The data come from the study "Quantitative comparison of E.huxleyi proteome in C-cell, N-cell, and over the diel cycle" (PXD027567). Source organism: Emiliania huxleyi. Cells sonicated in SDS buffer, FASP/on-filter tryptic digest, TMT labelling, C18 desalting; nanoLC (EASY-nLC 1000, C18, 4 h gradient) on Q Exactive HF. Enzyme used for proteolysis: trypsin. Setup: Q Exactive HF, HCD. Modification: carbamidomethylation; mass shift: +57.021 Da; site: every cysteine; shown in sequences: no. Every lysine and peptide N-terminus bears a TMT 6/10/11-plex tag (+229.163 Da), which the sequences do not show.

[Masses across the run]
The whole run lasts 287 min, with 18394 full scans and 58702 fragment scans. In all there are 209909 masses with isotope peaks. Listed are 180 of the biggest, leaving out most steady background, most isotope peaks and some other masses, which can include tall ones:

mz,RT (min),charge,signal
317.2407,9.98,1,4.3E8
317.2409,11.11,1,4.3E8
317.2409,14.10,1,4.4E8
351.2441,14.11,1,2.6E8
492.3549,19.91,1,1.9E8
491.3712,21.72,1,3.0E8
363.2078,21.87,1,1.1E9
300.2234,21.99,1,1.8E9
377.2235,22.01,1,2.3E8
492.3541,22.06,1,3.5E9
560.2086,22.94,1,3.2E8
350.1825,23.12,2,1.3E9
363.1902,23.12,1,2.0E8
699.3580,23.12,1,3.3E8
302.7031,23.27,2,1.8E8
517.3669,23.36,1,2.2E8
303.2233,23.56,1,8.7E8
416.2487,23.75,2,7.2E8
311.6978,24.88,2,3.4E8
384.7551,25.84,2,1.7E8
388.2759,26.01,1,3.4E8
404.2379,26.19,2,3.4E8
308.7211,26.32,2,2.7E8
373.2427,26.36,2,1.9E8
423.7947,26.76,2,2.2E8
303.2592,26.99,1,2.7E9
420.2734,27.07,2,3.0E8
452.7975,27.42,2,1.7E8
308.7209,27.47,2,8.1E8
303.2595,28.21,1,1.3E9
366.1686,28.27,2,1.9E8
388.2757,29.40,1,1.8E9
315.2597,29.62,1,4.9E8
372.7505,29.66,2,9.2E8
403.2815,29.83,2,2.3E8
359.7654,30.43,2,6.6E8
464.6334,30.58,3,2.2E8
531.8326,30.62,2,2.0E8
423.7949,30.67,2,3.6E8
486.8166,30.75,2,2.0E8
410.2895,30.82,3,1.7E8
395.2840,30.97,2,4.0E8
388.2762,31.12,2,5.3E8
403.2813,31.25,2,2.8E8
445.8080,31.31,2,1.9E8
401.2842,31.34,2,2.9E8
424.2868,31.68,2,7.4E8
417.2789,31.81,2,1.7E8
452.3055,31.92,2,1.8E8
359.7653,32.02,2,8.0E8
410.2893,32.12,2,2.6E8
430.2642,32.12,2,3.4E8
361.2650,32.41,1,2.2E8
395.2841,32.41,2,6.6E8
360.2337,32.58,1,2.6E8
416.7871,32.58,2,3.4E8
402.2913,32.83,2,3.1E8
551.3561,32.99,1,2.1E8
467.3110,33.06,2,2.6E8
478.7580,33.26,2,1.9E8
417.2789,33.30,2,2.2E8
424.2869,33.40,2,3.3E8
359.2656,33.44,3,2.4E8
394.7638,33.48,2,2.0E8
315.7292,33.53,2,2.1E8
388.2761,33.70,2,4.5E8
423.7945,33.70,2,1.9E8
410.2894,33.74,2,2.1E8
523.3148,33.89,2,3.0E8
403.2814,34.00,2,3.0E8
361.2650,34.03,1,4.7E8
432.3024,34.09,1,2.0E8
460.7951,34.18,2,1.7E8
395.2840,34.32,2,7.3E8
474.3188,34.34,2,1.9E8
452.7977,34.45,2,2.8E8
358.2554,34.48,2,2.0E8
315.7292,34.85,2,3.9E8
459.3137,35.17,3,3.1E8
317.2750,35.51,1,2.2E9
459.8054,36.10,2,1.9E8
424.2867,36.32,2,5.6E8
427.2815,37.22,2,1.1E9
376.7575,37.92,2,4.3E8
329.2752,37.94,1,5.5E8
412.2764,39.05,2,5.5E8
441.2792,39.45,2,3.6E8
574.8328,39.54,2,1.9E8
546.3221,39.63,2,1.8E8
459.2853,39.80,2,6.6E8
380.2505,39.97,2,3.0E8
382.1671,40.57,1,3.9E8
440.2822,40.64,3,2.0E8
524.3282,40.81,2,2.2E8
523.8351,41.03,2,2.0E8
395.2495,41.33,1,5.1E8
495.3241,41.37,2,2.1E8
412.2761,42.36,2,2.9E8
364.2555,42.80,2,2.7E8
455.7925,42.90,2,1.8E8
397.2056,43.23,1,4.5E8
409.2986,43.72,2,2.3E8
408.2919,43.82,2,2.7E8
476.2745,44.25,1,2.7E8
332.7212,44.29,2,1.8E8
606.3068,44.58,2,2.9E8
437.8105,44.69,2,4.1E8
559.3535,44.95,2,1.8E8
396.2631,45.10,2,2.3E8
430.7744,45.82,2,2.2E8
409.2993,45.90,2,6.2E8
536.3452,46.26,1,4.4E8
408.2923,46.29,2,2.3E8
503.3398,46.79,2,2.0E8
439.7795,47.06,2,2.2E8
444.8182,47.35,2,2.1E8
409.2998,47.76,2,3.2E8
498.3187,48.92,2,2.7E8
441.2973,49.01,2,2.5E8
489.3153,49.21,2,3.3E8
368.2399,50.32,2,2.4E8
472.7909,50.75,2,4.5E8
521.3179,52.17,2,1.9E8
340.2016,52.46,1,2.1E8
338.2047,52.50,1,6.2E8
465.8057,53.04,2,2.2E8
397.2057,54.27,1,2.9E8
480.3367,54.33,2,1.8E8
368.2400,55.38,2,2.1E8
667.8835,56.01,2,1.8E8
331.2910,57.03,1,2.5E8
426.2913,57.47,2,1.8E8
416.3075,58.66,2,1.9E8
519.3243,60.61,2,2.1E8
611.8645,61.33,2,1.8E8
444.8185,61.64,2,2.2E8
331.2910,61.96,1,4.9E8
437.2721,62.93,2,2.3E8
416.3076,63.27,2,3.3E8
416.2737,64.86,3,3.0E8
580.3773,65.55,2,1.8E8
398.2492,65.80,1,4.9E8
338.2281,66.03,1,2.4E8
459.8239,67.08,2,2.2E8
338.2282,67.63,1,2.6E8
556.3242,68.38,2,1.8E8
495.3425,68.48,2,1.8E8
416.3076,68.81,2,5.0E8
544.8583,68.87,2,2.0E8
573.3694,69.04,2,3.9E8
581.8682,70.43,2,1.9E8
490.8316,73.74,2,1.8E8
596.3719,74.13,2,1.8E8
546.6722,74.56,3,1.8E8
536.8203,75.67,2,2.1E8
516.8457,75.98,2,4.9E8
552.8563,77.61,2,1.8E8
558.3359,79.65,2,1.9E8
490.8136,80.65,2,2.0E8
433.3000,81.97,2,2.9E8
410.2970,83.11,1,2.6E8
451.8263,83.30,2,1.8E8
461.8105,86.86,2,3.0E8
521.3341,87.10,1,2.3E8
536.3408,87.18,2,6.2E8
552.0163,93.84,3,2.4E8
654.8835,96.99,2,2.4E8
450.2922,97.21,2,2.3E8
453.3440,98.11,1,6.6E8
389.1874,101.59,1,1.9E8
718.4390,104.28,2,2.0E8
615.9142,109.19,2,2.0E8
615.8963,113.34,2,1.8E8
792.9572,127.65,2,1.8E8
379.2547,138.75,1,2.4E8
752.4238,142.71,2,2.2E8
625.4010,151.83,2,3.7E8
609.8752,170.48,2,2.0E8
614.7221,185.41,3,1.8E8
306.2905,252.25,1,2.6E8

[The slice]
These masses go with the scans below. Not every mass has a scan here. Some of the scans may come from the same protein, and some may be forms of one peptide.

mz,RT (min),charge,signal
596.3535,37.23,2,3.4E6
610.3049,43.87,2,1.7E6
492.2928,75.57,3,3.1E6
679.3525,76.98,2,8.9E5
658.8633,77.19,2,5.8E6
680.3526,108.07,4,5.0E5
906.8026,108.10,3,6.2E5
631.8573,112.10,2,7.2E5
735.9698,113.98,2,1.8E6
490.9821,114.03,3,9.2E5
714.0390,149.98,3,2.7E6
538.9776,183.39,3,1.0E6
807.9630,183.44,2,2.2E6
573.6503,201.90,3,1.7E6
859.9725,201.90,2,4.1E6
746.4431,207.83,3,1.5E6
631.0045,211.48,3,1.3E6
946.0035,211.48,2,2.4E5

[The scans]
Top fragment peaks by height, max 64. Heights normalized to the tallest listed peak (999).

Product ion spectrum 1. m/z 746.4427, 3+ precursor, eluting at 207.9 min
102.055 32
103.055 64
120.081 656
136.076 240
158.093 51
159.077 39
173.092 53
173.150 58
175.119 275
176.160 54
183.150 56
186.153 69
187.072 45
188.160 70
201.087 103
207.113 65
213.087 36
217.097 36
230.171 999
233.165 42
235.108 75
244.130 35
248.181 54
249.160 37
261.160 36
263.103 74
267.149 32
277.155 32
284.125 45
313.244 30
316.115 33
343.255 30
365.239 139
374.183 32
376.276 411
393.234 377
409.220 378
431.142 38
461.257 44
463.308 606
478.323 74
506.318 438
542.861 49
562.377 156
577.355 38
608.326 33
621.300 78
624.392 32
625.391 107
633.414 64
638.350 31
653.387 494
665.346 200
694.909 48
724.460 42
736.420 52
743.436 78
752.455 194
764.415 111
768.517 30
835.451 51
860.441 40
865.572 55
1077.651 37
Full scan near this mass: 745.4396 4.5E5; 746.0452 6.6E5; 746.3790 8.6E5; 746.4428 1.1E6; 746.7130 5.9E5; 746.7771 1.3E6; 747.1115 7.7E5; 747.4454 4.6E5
Assignments:
ion	m/z
y1	175.119
y3	409.220
y5	621.300
y10(2+)	694.909
y11(2+)	743.436
b1	393.234
b2	506.318
b3	653.387
b4	752.455
y1-17	158.093
a1	365.239
a2	478.323
a3	625.391
a4	724.460
int DA-28	159.077
int DA	187.072
int AY-28	207.113
int PD	213.087
int LF-28	233.165
int AY	235.108
int LF	261.160
int PDA	284.125
int PLSIK	768.517
int PPLSIK	865.572
immonium F	120.081
immonium Y	136.076
intact tag	230.171
Proposed peptide: YLFVPPLSIKPDAYR
ID confidence: secure, 99%
Protein: Translocon-associated protein subunit alpha (EHUX00137_LOCUS7330, A0A7S3RSP0)

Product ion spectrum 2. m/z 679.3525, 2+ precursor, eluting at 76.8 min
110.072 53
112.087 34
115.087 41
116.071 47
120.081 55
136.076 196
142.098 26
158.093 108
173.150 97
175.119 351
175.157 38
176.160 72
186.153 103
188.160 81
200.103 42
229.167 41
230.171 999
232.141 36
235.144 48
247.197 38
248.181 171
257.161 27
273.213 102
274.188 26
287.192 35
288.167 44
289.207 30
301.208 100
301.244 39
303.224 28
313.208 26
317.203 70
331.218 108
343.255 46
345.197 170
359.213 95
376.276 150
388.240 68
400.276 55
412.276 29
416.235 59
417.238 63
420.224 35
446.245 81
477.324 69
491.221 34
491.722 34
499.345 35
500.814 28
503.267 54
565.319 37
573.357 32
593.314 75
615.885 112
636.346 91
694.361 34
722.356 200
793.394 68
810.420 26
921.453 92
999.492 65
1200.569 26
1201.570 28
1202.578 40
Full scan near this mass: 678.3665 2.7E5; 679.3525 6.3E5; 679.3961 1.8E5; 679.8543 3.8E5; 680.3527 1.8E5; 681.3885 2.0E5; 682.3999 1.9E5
Assignments:
ion	m/z
y1	175.119
y2	274.188
y5	636.346
y8	999.492
b1	359.213
b2	446.245
b3	593.314
b4	722.356
b5	793.394
b6	921.453
y1-17	158.093
y2-17	257.161
y3-17	420.224
a1	331.218
a4	694.361
immonium R-17	112.087
immonium F	120.081
immonium Y	136.076
intact tag	230.171
Proposed peptide: ESFEAQYVR
ID confidence: secure, 99%
Protein: Trigger factor C-terminal domain-containing protein (EHUX00137_LOCUS13216, A0A7S3S354)

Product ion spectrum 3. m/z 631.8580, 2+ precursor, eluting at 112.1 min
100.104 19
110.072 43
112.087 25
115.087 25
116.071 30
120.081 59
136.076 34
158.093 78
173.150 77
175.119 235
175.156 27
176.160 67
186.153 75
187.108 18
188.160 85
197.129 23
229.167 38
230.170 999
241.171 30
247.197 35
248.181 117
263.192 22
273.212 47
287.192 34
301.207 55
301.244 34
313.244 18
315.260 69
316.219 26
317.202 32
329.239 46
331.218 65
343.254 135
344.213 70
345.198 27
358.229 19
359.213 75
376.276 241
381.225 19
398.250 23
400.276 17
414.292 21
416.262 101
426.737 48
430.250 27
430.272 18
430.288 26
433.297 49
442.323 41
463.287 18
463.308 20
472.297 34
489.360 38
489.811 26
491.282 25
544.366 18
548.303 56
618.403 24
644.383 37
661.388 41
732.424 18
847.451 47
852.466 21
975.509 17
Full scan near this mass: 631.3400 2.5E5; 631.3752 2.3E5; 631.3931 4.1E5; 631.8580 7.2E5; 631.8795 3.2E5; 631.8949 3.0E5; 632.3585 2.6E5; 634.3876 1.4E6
Assignments:
ion	m/z
y1	175.119
y3	416.262
b1	344.213
b2	491.282
b3	548.303
b4	661.388
b5	732.424
b6	847.451
b7	975.509
y1-17	158.093
y3-18	398.250
a1	316.219
a2	463.287
immonium R-17	112.087
immonium F	120.081
intact tag	230.170
Proposed peptide: NFGLADQIR
ID confidence: probable, 90%
Protein: RanBP2-type domain-containing protein (EMIHUDRAFT_235808, R1EFN0)

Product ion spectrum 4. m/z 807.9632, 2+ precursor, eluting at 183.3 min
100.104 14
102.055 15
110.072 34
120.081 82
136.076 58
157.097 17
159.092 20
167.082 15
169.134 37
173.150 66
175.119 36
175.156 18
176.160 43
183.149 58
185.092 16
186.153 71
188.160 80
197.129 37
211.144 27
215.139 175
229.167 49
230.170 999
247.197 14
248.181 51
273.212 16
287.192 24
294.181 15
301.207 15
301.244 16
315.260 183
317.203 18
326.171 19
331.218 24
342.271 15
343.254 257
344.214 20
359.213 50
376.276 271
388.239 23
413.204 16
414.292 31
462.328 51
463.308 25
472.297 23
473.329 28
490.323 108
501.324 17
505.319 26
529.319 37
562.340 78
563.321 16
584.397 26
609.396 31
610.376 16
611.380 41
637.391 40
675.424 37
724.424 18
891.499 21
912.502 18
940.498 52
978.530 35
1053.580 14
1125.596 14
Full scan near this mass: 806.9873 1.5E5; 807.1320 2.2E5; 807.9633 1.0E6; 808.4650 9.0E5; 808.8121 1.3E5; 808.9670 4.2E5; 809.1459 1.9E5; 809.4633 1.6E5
Assignments:
ion	m/z
y1	376.276
y2	505.319
y3	562.340
y4	675.424
y6	891.499
y7	978.530
y8	1125.596
b1	343.254
b2	490.323
b3	637.391
b4	724.424
b6	940.498
b7	1053.580
a1	315.260
a2	462.328
a3	609.396
a6	912.502
immonium E	102.055
immonium F	120.081
intact tag	230.170
Proposed peptide: LFFSSEIGEK
ID confidence: secure, 99%
Protein: CRAL-TRIO domain-containing protein (EMIHUDRAFT_357995, R1BMI0)

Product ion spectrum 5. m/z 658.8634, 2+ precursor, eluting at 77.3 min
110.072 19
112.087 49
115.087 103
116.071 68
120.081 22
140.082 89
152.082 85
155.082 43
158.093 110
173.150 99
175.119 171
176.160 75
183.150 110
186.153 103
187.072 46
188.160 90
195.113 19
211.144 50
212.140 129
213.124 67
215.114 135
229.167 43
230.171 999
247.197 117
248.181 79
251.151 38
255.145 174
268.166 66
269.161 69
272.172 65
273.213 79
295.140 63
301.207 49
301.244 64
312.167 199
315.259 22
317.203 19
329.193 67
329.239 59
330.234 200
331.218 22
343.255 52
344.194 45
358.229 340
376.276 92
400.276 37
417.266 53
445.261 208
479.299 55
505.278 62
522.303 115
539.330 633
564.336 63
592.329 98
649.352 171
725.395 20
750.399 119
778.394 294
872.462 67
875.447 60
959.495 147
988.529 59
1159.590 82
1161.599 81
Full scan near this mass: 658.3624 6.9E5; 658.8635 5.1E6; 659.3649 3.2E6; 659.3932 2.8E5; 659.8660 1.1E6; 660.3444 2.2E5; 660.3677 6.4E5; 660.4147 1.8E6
Assignments:
ion	m/z
y1	175.119
y2	272.172
y3	329.193
y5	539.330
y7	725.395
y8	872.462
y9	959.495
b1	358.229
b2	445.261
b3	592.329
b4	649.352
b5	778.394
b6	875.447
b7	988.529
y1-17	158.093
y2-17	255.145
y3-17	312.167
y5-17	522.303
a1	330.234
a2	417.266
a3	564.336
a5	750.399
int GP	155.082
int PL-28	183.150
int GE	187.072
int PL	211.144
int PLG	268.166
immonium R-17	112.087
immonium F	120.081
intact tag	230.171
Proposed peptide: QSFGEPLGPR
ID confidence: secure, 99%
Protein: Translocon-associated protein subunit alpha (EHUX00137_LOCUS7330, A0A7S3RSP0)

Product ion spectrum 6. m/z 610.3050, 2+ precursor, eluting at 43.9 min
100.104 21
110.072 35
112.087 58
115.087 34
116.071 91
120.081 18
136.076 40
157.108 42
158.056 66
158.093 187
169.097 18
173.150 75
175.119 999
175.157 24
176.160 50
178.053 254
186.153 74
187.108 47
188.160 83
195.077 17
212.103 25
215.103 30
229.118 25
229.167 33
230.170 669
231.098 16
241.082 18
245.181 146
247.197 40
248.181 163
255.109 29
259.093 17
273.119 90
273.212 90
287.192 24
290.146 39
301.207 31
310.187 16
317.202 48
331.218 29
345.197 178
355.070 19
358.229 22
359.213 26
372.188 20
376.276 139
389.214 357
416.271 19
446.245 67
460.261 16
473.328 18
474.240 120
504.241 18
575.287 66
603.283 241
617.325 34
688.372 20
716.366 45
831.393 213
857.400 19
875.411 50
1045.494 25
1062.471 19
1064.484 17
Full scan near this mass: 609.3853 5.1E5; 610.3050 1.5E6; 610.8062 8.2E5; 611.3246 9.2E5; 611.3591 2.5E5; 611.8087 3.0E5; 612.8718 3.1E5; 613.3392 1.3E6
Assignments:
ion	m/z
y1	175.119
y2	290.146
y3	389.214
y4	504.241
y5	617.325
y7	875.411
b1	345.197
b2	474.240
b3	603.283
b4	716.366
b5	831.393
b7	1045.494
y1-18	157.108
y1-17	158.093
y2-17	273.119
y3-17	372.188
y7-18	857.400
a1	317.202
a2	446.245
a3	575.287
a4	688.372
int DV-28	187.108
int DV	215.103
int ID	229.118
int EE-28	231.098
int EE-18	241.082
int EE	259.093
immonium R-17	112.087
intact tag	230.170
Proposed peptide: DEEIDVDR
ID confidence: secure, 99%
Protein: Translocon-associated protein subunit alpha (EHUX00137_LOCUS7330, A0A7S3RSP0)

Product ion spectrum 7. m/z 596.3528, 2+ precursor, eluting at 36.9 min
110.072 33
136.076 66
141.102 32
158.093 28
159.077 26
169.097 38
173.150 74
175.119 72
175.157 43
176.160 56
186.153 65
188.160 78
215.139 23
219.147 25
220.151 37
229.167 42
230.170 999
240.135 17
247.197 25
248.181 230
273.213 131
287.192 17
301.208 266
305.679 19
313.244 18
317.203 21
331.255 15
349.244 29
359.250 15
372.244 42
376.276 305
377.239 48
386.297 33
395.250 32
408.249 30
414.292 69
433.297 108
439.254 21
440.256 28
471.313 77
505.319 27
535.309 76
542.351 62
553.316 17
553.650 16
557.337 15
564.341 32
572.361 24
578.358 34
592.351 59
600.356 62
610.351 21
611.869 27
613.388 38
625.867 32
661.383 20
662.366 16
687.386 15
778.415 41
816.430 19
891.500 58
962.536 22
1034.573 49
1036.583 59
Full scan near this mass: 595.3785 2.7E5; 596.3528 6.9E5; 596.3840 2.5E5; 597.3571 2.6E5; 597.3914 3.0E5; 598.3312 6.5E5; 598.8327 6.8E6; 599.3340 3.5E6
Assignments:
ion	m/z
y1	376.276
y2	505.319
y3	592.351
y5	778.415
y6	891.500
b1	301.208
b2	414.292
b3	471.313
b4	600.356
b5	687.386
b6	816.430
y1-17	359.250
a1	273.213
a2	386.297
a4	572.361
intact tag	230.170
Proposed peptide: ALGESEK
ID confidence: secure, 99%
Protein: CRAL-TRIO domain-containing protein (EMIHUDRAFT_357995, R1BMI0)

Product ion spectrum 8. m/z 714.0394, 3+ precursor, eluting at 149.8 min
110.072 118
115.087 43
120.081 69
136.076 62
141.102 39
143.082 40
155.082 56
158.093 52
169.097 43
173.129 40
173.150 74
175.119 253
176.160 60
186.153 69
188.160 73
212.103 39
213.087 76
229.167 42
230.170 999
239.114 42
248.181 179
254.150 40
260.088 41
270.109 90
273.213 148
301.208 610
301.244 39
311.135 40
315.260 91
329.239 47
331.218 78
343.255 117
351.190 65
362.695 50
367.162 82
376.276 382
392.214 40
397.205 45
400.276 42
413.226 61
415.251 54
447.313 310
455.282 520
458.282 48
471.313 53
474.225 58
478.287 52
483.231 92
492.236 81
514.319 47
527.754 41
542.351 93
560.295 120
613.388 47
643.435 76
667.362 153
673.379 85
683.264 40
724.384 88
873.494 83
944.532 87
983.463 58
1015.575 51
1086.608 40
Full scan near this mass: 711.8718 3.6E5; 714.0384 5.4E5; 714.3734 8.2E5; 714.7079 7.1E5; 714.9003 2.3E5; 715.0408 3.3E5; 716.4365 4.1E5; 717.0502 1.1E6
Assignments:
ion	m/z
y1	175.119
y3	413.226
y4	560.295
y5	673.379
y7	873.494
y8	944.532
y9	1015.575
y10	1086.608
b1	301.208
b3	455.282
b5	667.362
b6	724.384
b9	983.463
y1-17	158.093
a1	273.213
int DGS	260.088
int GPD	270.109
int PGPD	367.162
immonium H	110.072
immonium F	120.081
intact tag	230.170
Proposed peptide: APGPDGSDGAAAASLLFTHR
ID confidence: secure, 99%
Protein: CRAL-TRIO domain-containing protein (EMIHUDRAFT_357995, R1BMI0)

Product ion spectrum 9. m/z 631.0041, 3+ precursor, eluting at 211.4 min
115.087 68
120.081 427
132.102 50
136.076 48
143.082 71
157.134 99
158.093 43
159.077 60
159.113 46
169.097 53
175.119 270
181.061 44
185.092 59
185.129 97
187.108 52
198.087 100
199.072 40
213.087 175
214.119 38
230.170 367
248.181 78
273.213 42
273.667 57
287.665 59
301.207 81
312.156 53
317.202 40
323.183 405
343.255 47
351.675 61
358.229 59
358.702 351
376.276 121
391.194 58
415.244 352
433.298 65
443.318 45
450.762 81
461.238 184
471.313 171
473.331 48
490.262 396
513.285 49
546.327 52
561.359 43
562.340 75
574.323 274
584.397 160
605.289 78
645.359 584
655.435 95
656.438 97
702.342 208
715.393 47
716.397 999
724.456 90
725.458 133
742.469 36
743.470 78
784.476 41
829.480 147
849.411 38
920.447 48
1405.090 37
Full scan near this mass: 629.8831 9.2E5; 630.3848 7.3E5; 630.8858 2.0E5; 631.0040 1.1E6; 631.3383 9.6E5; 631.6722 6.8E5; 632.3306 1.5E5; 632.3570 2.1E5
Assignments:
ion	m/z
y1	175.119
y3	391.194
y4	490.262
y5	605.289
y6	702.342
y6(2+)	351.675
y7	849.411
y8	920.447
b1	301.207
b2	461.238
b3	574.323
b4	645.359
b5	716.397
b6	829.480
y1-17	158.093
a1	273.213
a3	546.327
int AA-28	115.087
int AA	143.082
int LA-28	157.134
int VS-28	159.113
int VS-18	169.097
int PD-28	185.092
int LA	185.129
int VS	187.108
int PD	213.087
int AAA	214.119
int PDV	312.156
immonium F	120.081
intact tag	230.170
Proposed peptide: ACLAALAAAFPDVSER
ID confidence: secure, 99%
Protein: CRAL-TRIO domain-containing protein (EMIHUDRAFT_357995, R1BMI0)

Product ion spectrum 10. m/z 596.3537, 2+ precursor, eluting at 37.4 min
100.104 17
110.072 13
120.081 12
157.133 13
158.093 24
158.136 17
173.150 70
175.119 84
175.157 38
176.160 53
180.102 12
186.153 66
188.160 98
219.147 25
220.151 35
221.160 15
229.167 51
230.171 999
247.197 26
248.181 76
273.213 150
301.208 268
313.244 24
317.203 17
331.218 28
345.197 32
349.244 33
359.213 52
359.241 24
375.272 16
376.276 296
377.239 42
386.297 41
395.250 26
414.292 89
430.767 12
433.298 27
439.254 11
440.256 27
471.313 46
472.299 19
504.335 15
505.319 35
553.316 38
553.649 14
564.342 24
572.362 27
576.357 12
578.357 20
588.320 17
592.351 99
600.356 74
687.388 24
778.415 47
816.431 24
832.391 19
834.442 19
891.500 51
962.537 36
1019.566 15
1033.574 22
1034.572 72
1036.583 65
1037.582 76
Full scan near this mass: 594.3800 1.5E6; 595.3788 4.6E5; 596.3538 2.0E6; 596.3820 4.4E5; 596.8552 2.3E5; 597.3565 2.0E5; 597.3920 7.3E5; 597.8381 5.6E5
The same precursor as scan 7. Shared peaks include that scan's b4, b5, b6, y1, y2, y3, y5 and y6.
Assignments:
ion	m/z
y1	376.276
y2	505.319
y3	592.351
y5	778.415
y6	891.500
b1	301.208
b2	414.292
b3	471.313
b4	600.356
b5	687.388
b6	816.431
a1	273.213
a2	386.297
a4	572.362
intact tag	230.171
Proposed peptide: ALGESEK
ID confidence: secure, 99%
Protein: CRAL-TRIO domain-containing protein (EMIHUDRAFT_357995, R1BMI0)

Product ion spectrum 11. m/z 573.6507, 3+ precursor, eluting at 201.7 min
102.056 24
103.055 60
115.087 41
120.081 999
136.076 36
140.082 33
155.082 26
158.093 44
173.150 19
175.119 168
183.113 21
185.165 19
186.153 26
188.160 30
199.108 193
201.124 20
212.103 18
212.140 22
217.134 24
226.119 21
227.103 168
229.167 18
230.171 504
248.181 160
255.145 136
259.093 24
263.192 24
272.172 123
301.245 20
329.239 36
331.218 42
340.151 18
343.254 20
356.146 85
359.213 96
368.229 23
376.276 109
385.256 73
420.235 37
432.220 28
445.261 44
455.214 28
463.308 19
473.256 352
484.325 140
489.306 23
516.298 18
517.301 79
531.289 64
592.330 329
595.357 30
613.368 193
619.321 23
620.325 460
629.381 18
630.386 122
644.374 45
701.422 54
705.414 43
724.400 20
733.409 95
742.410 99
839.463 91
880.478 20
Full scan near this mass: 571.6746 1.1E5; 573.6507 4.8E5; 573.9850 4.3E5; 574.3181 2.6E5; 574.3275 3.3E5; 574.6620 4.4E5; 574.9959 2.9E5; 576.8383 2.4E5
Assignments:
ion	m/z
y1	175.119
y2	272.172
y3	385.256
y4	484.325
y5	613.368
y6	742.410
y7	839.463
y7(2+)	420.235
b1	359.213
b2	473.256
b3	620.325
b4	733.409
b5	880.478
y1-17	158.093
y2-17	255.145
y3-17	368.229
y5-18	595.357
y6-18	724.400
a1	331.218
a2	445.261
a3	592.330
a4	705.414
int PE-28	199.108
int PE	227.103
int EE	259.093
int PEE	356.146
int PEEV	455.214
immonium E	102.056
immonium F	120.081
intact tag	230.171
Proposed peptide: ENFIFPEEVLPR
ID confidence: secure, 99%
Protein: Photosystem II D2 protein (psbD, Q4G395)

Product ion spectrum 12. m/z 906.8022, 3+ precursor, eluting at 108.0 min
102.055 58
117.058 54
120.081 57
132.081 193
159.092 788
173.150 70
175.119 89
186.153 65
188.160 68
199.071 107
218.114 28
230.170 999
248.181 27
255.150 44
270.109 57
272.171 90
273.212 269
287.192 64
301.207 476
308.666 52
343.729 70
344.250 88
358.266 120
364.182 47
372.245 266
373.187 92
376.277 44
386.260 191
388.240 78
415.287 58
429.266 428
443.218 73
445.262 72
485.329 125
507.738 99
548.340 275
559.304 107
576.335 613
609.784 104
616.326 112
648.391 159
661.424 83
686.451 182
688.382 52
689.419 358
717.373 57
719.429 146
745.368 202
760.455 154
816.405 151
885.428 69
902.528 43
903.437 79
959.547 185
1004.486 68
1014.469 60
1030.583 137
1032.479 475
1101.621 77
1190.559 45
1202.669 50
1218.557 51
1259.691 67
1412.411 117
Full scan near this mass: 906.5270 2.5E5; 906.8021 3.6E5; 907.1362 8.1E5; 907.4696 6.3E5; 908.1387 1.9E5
Assignments:
ion	m/z
y1	175.119
y2	272.171
y4	686.451
y4(2+)	343.729
y6	902.528
y7	959.547
y8	1030.583
y9	1101.621
y10	1202.669
y11	1259.691
b1	301.207
b2	388.240
b3	445.262
b4	559.304
b5	616.326
b6	745.368
b7	816.405
b8	903.437
b9	1032.479
b10	1218.557
b8-18	885.428
b9-18	1014.469
a1	273.212
a6	717.373
a9	1004.486
a10	1190.559
int GK	415.287
immonium E	102.055
immonium W	159.092
intact tag	230.170
Proposed peptide: ASGNGEASEWLQGTAAGSEGKPR
ID confidence: secure, 99%
Protein: Translocon-associated protein subunit alpha (EHUX00137_LOCUS7330, A0A7S3RSP0)

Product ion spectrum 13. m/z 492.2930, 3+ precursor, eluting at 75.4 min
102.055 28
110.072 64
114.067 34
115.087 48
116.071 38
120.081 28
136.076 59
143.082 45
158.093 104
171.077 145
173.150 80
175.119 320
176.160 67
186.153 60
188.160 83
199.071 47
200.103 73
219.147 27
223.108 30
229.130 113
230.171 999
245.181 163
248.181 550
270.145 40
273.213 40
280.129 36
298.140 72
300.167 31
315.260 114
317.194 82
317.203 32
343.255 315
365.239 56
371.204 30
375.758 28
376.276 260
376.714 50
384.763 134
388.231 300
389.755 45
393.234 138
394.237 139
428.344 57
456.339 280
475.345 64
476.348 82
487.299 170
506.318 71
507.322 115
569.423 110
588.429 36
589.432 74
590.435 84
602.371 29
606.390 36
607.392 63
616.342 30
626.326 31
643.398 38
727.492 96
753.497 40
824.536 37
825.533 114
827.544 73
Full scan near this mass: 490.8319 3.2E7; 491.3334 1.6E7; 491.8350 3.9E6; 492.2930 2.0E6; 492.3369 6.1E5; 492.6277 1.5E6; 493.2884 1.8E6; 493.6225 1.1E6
Assignments:
ion	m/z
y1	175.119
y3	317.194
y4	388.231
b1	343.255
b2	456.339
y1-17	158.093
y2-17	229.130
y3-17	300.167
y4-17	371.204
a1	315.260
a2	428.344
intact tag	230.171
Proposed peptide: IITM[Oxidation]AALQAAAR
ID confidence: favoured, 65%
Protein: AAA+ ATPase domain-containing protein (EMIHUDRAFT_449161, R1FMX3), if the peptide is right

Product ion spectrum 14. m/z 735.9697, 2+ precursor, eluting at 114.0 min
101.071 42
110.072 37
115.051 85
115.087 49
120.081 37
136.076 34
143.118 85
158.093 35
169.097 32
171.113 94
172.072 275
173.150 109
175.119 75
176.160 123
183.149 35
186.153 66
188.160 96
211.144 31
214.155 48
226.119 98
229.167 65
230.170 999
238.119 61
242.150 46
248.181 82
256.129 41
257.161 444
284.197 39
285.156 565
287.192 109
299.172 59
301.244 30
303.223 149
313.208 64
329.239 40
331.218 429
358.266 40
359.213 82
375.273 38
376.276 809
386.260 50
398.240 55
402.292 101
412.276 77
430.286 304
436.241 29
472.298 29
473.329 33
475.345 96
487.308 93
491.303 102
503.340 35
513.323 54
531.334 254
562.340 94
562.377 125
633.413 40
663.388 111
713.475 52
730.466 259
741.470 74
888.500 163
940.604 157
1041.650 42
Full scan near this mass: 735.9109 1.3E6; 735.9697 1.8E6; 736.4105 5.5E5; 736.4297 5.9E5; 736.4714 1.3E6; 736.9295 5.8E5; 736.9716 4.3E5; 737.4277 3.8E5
Assignments:
ion	m/z
y1	376.276
y2	475.345
y3	562.377
y4	633.413
y5	730.466
y7	940.604
y8	1041.650
b1	331.218
b2	430.286
b3	531.334
b5	741.470
y1-18	358.266
b2-18	412.276
b3-18	513.323
a1	303.223
a2	402.292
a3	503.340
a5	713.475
int PAS-18	238.119
int PAS	256.129
intact tag	230.170
Proposed peptide: TVTPLPASVK
ID confidence: probable, 90%

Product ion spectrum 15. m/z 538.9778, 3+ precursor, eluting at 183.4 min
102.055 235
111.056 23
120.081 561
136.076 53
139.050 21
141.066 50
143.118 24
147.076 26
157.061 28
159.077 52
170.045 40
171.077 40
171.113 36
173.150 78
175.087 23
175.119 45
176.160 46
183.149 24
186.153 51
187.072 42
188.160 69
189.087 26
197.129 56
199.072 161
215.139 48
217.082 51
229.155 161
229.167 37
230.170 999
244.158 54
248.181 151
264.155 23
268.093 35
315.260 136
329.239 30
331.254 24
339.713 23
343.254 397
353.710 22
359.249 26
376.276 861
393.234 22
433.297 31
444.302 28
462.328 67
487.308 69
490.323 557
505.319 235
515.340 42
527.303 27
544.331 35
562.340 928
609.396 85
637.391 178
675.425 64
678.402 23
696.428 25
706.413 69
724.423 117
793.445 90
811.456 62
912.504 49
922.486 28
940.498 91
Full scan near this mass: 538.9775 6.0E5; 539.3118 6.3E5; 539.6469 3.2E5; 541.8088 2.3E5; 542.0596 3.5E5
Same neutral mass as scan 4, in a different charge state and at about the same time. Shared peaks include that scan's b2, b3, b4, b6, y1, y2, y3 and y4.
Assignments:
ion	m/z
y1	376.276
y2	505.319
y3	562.340
y4	675.425
b1	343.254
b2	490.323
b3	637.391
b4	724.423
b5	811.456
b6	940.498
y1-17	359.249
y2-18	487.308
y2-18(2+)	244.158
y3-18	544.331
b4-18	706.413
b5-18	793.445
b6-18	922.486
a1	315.260
a2	462.328
a3	609.396
a4	696.428
a6	912.504
int IG-28	143.118
int GE-28	159.077
int IG	171.113
int GE	187.072
int SE-28	189.087
int SE-18	199.072
int SE	217.082
immonium E	102.055
immonium F	120.081
intact tag	230.170
Proposed peptide: LFFSSEIGEK
ID confidence: secure, 99%
Protein: CRAL-TRIO domain-containing protein (EMIHUDRAFT_357995, R1BMI0)

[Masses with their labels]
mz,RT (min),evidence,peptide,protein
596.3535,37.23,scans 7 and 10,ALGESEK,CRAL-TRIO domain-containing protein (R1BMI0)
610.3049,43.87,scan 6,DEEIDVDR,Translocon-associated protein subunit alpha (A0A7S3RSP0)
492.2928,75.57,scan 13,IITM[Oxidation]AALQAAAR (uncertain),"AAA+ ATPase domain-containing protein (R1FMX3), if the peptide is right"
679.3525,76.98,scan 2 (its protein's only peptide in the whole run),ESFEAQYVR,Trigger factor C-terminal domain-containing protein (A0A7S3S354) (rests on one peptide)
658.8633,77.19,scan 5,QSFGEPLGPR,Translocon-associated protein subunit alpha (A0A7S3RSP0)
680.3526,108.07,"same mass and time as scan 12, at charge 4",ASGNGEASEWLQGTAAGSEGKPR,Translocon-associated protein subunit alpha (A0A7S3RSP0)
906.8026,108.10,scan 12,ASGNGEASEWLQGTAAGSEGKPR,Translocon-associated protein subunit alpha (A0A7S3RSP0)
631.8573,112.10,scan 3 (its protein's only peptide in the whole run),NFGLADQIR,RanBP2-type domain-containing protein (R1EFN0) (rests on one peptide)
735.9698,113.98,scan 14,TVTPLPASVK,-
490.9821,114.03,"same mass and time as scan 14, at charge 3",TVTPLPASVK,-
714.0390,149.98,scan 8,APGPDGSDGAAAASLLFTHR,CRAL-TRIO domain-containing protein (R1BMI0)
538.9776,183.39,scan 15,LFFSSEIGEK,CRAL-TRIO domain-containing protein (R1BMI0)
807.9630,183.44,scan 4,LFFSSEIGEK,CRAL-TRIO domain-containing protein (R1BMI0)
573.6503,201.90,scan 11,ENFIFPEEVLPR,psbD
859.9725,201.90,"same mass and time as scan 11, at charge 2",ENFIFPEEVLPR,psbD
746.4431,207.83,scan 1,YLFVPPLSIKPDAYR,Translocon-associated protein subunit alpha (A0A7S3RSP0)
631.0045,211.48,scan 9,ACLAALAAAFPDVSER,CRAL-TRIO domain-containing protein (R1BMI0)
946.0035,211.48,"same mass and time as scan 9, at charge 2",ACLAALAAAFPDVSER,CRAL-TRIO domain-containing protein (R1BMI0)

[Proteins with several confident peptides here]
- Scans 1, 5, 6 and 12: 4 peptides of Translocon-associated protein subunit alpha (EHUX00137_LOCUS7330, A0A7S3RSP0). These scans cover residues 67-74, 153-162, 169-183 and 262-284 of its 292 residues.
- Scans 4, 7, 8, 9, 10 and 15: 4 peptides of CRAL-TRIO domain-containing protein (EMIHUDRAFT_357995, R1BMI0). These scans cover residues 15-30, 49-55, 64-83 and 189-198 of its 238 residues.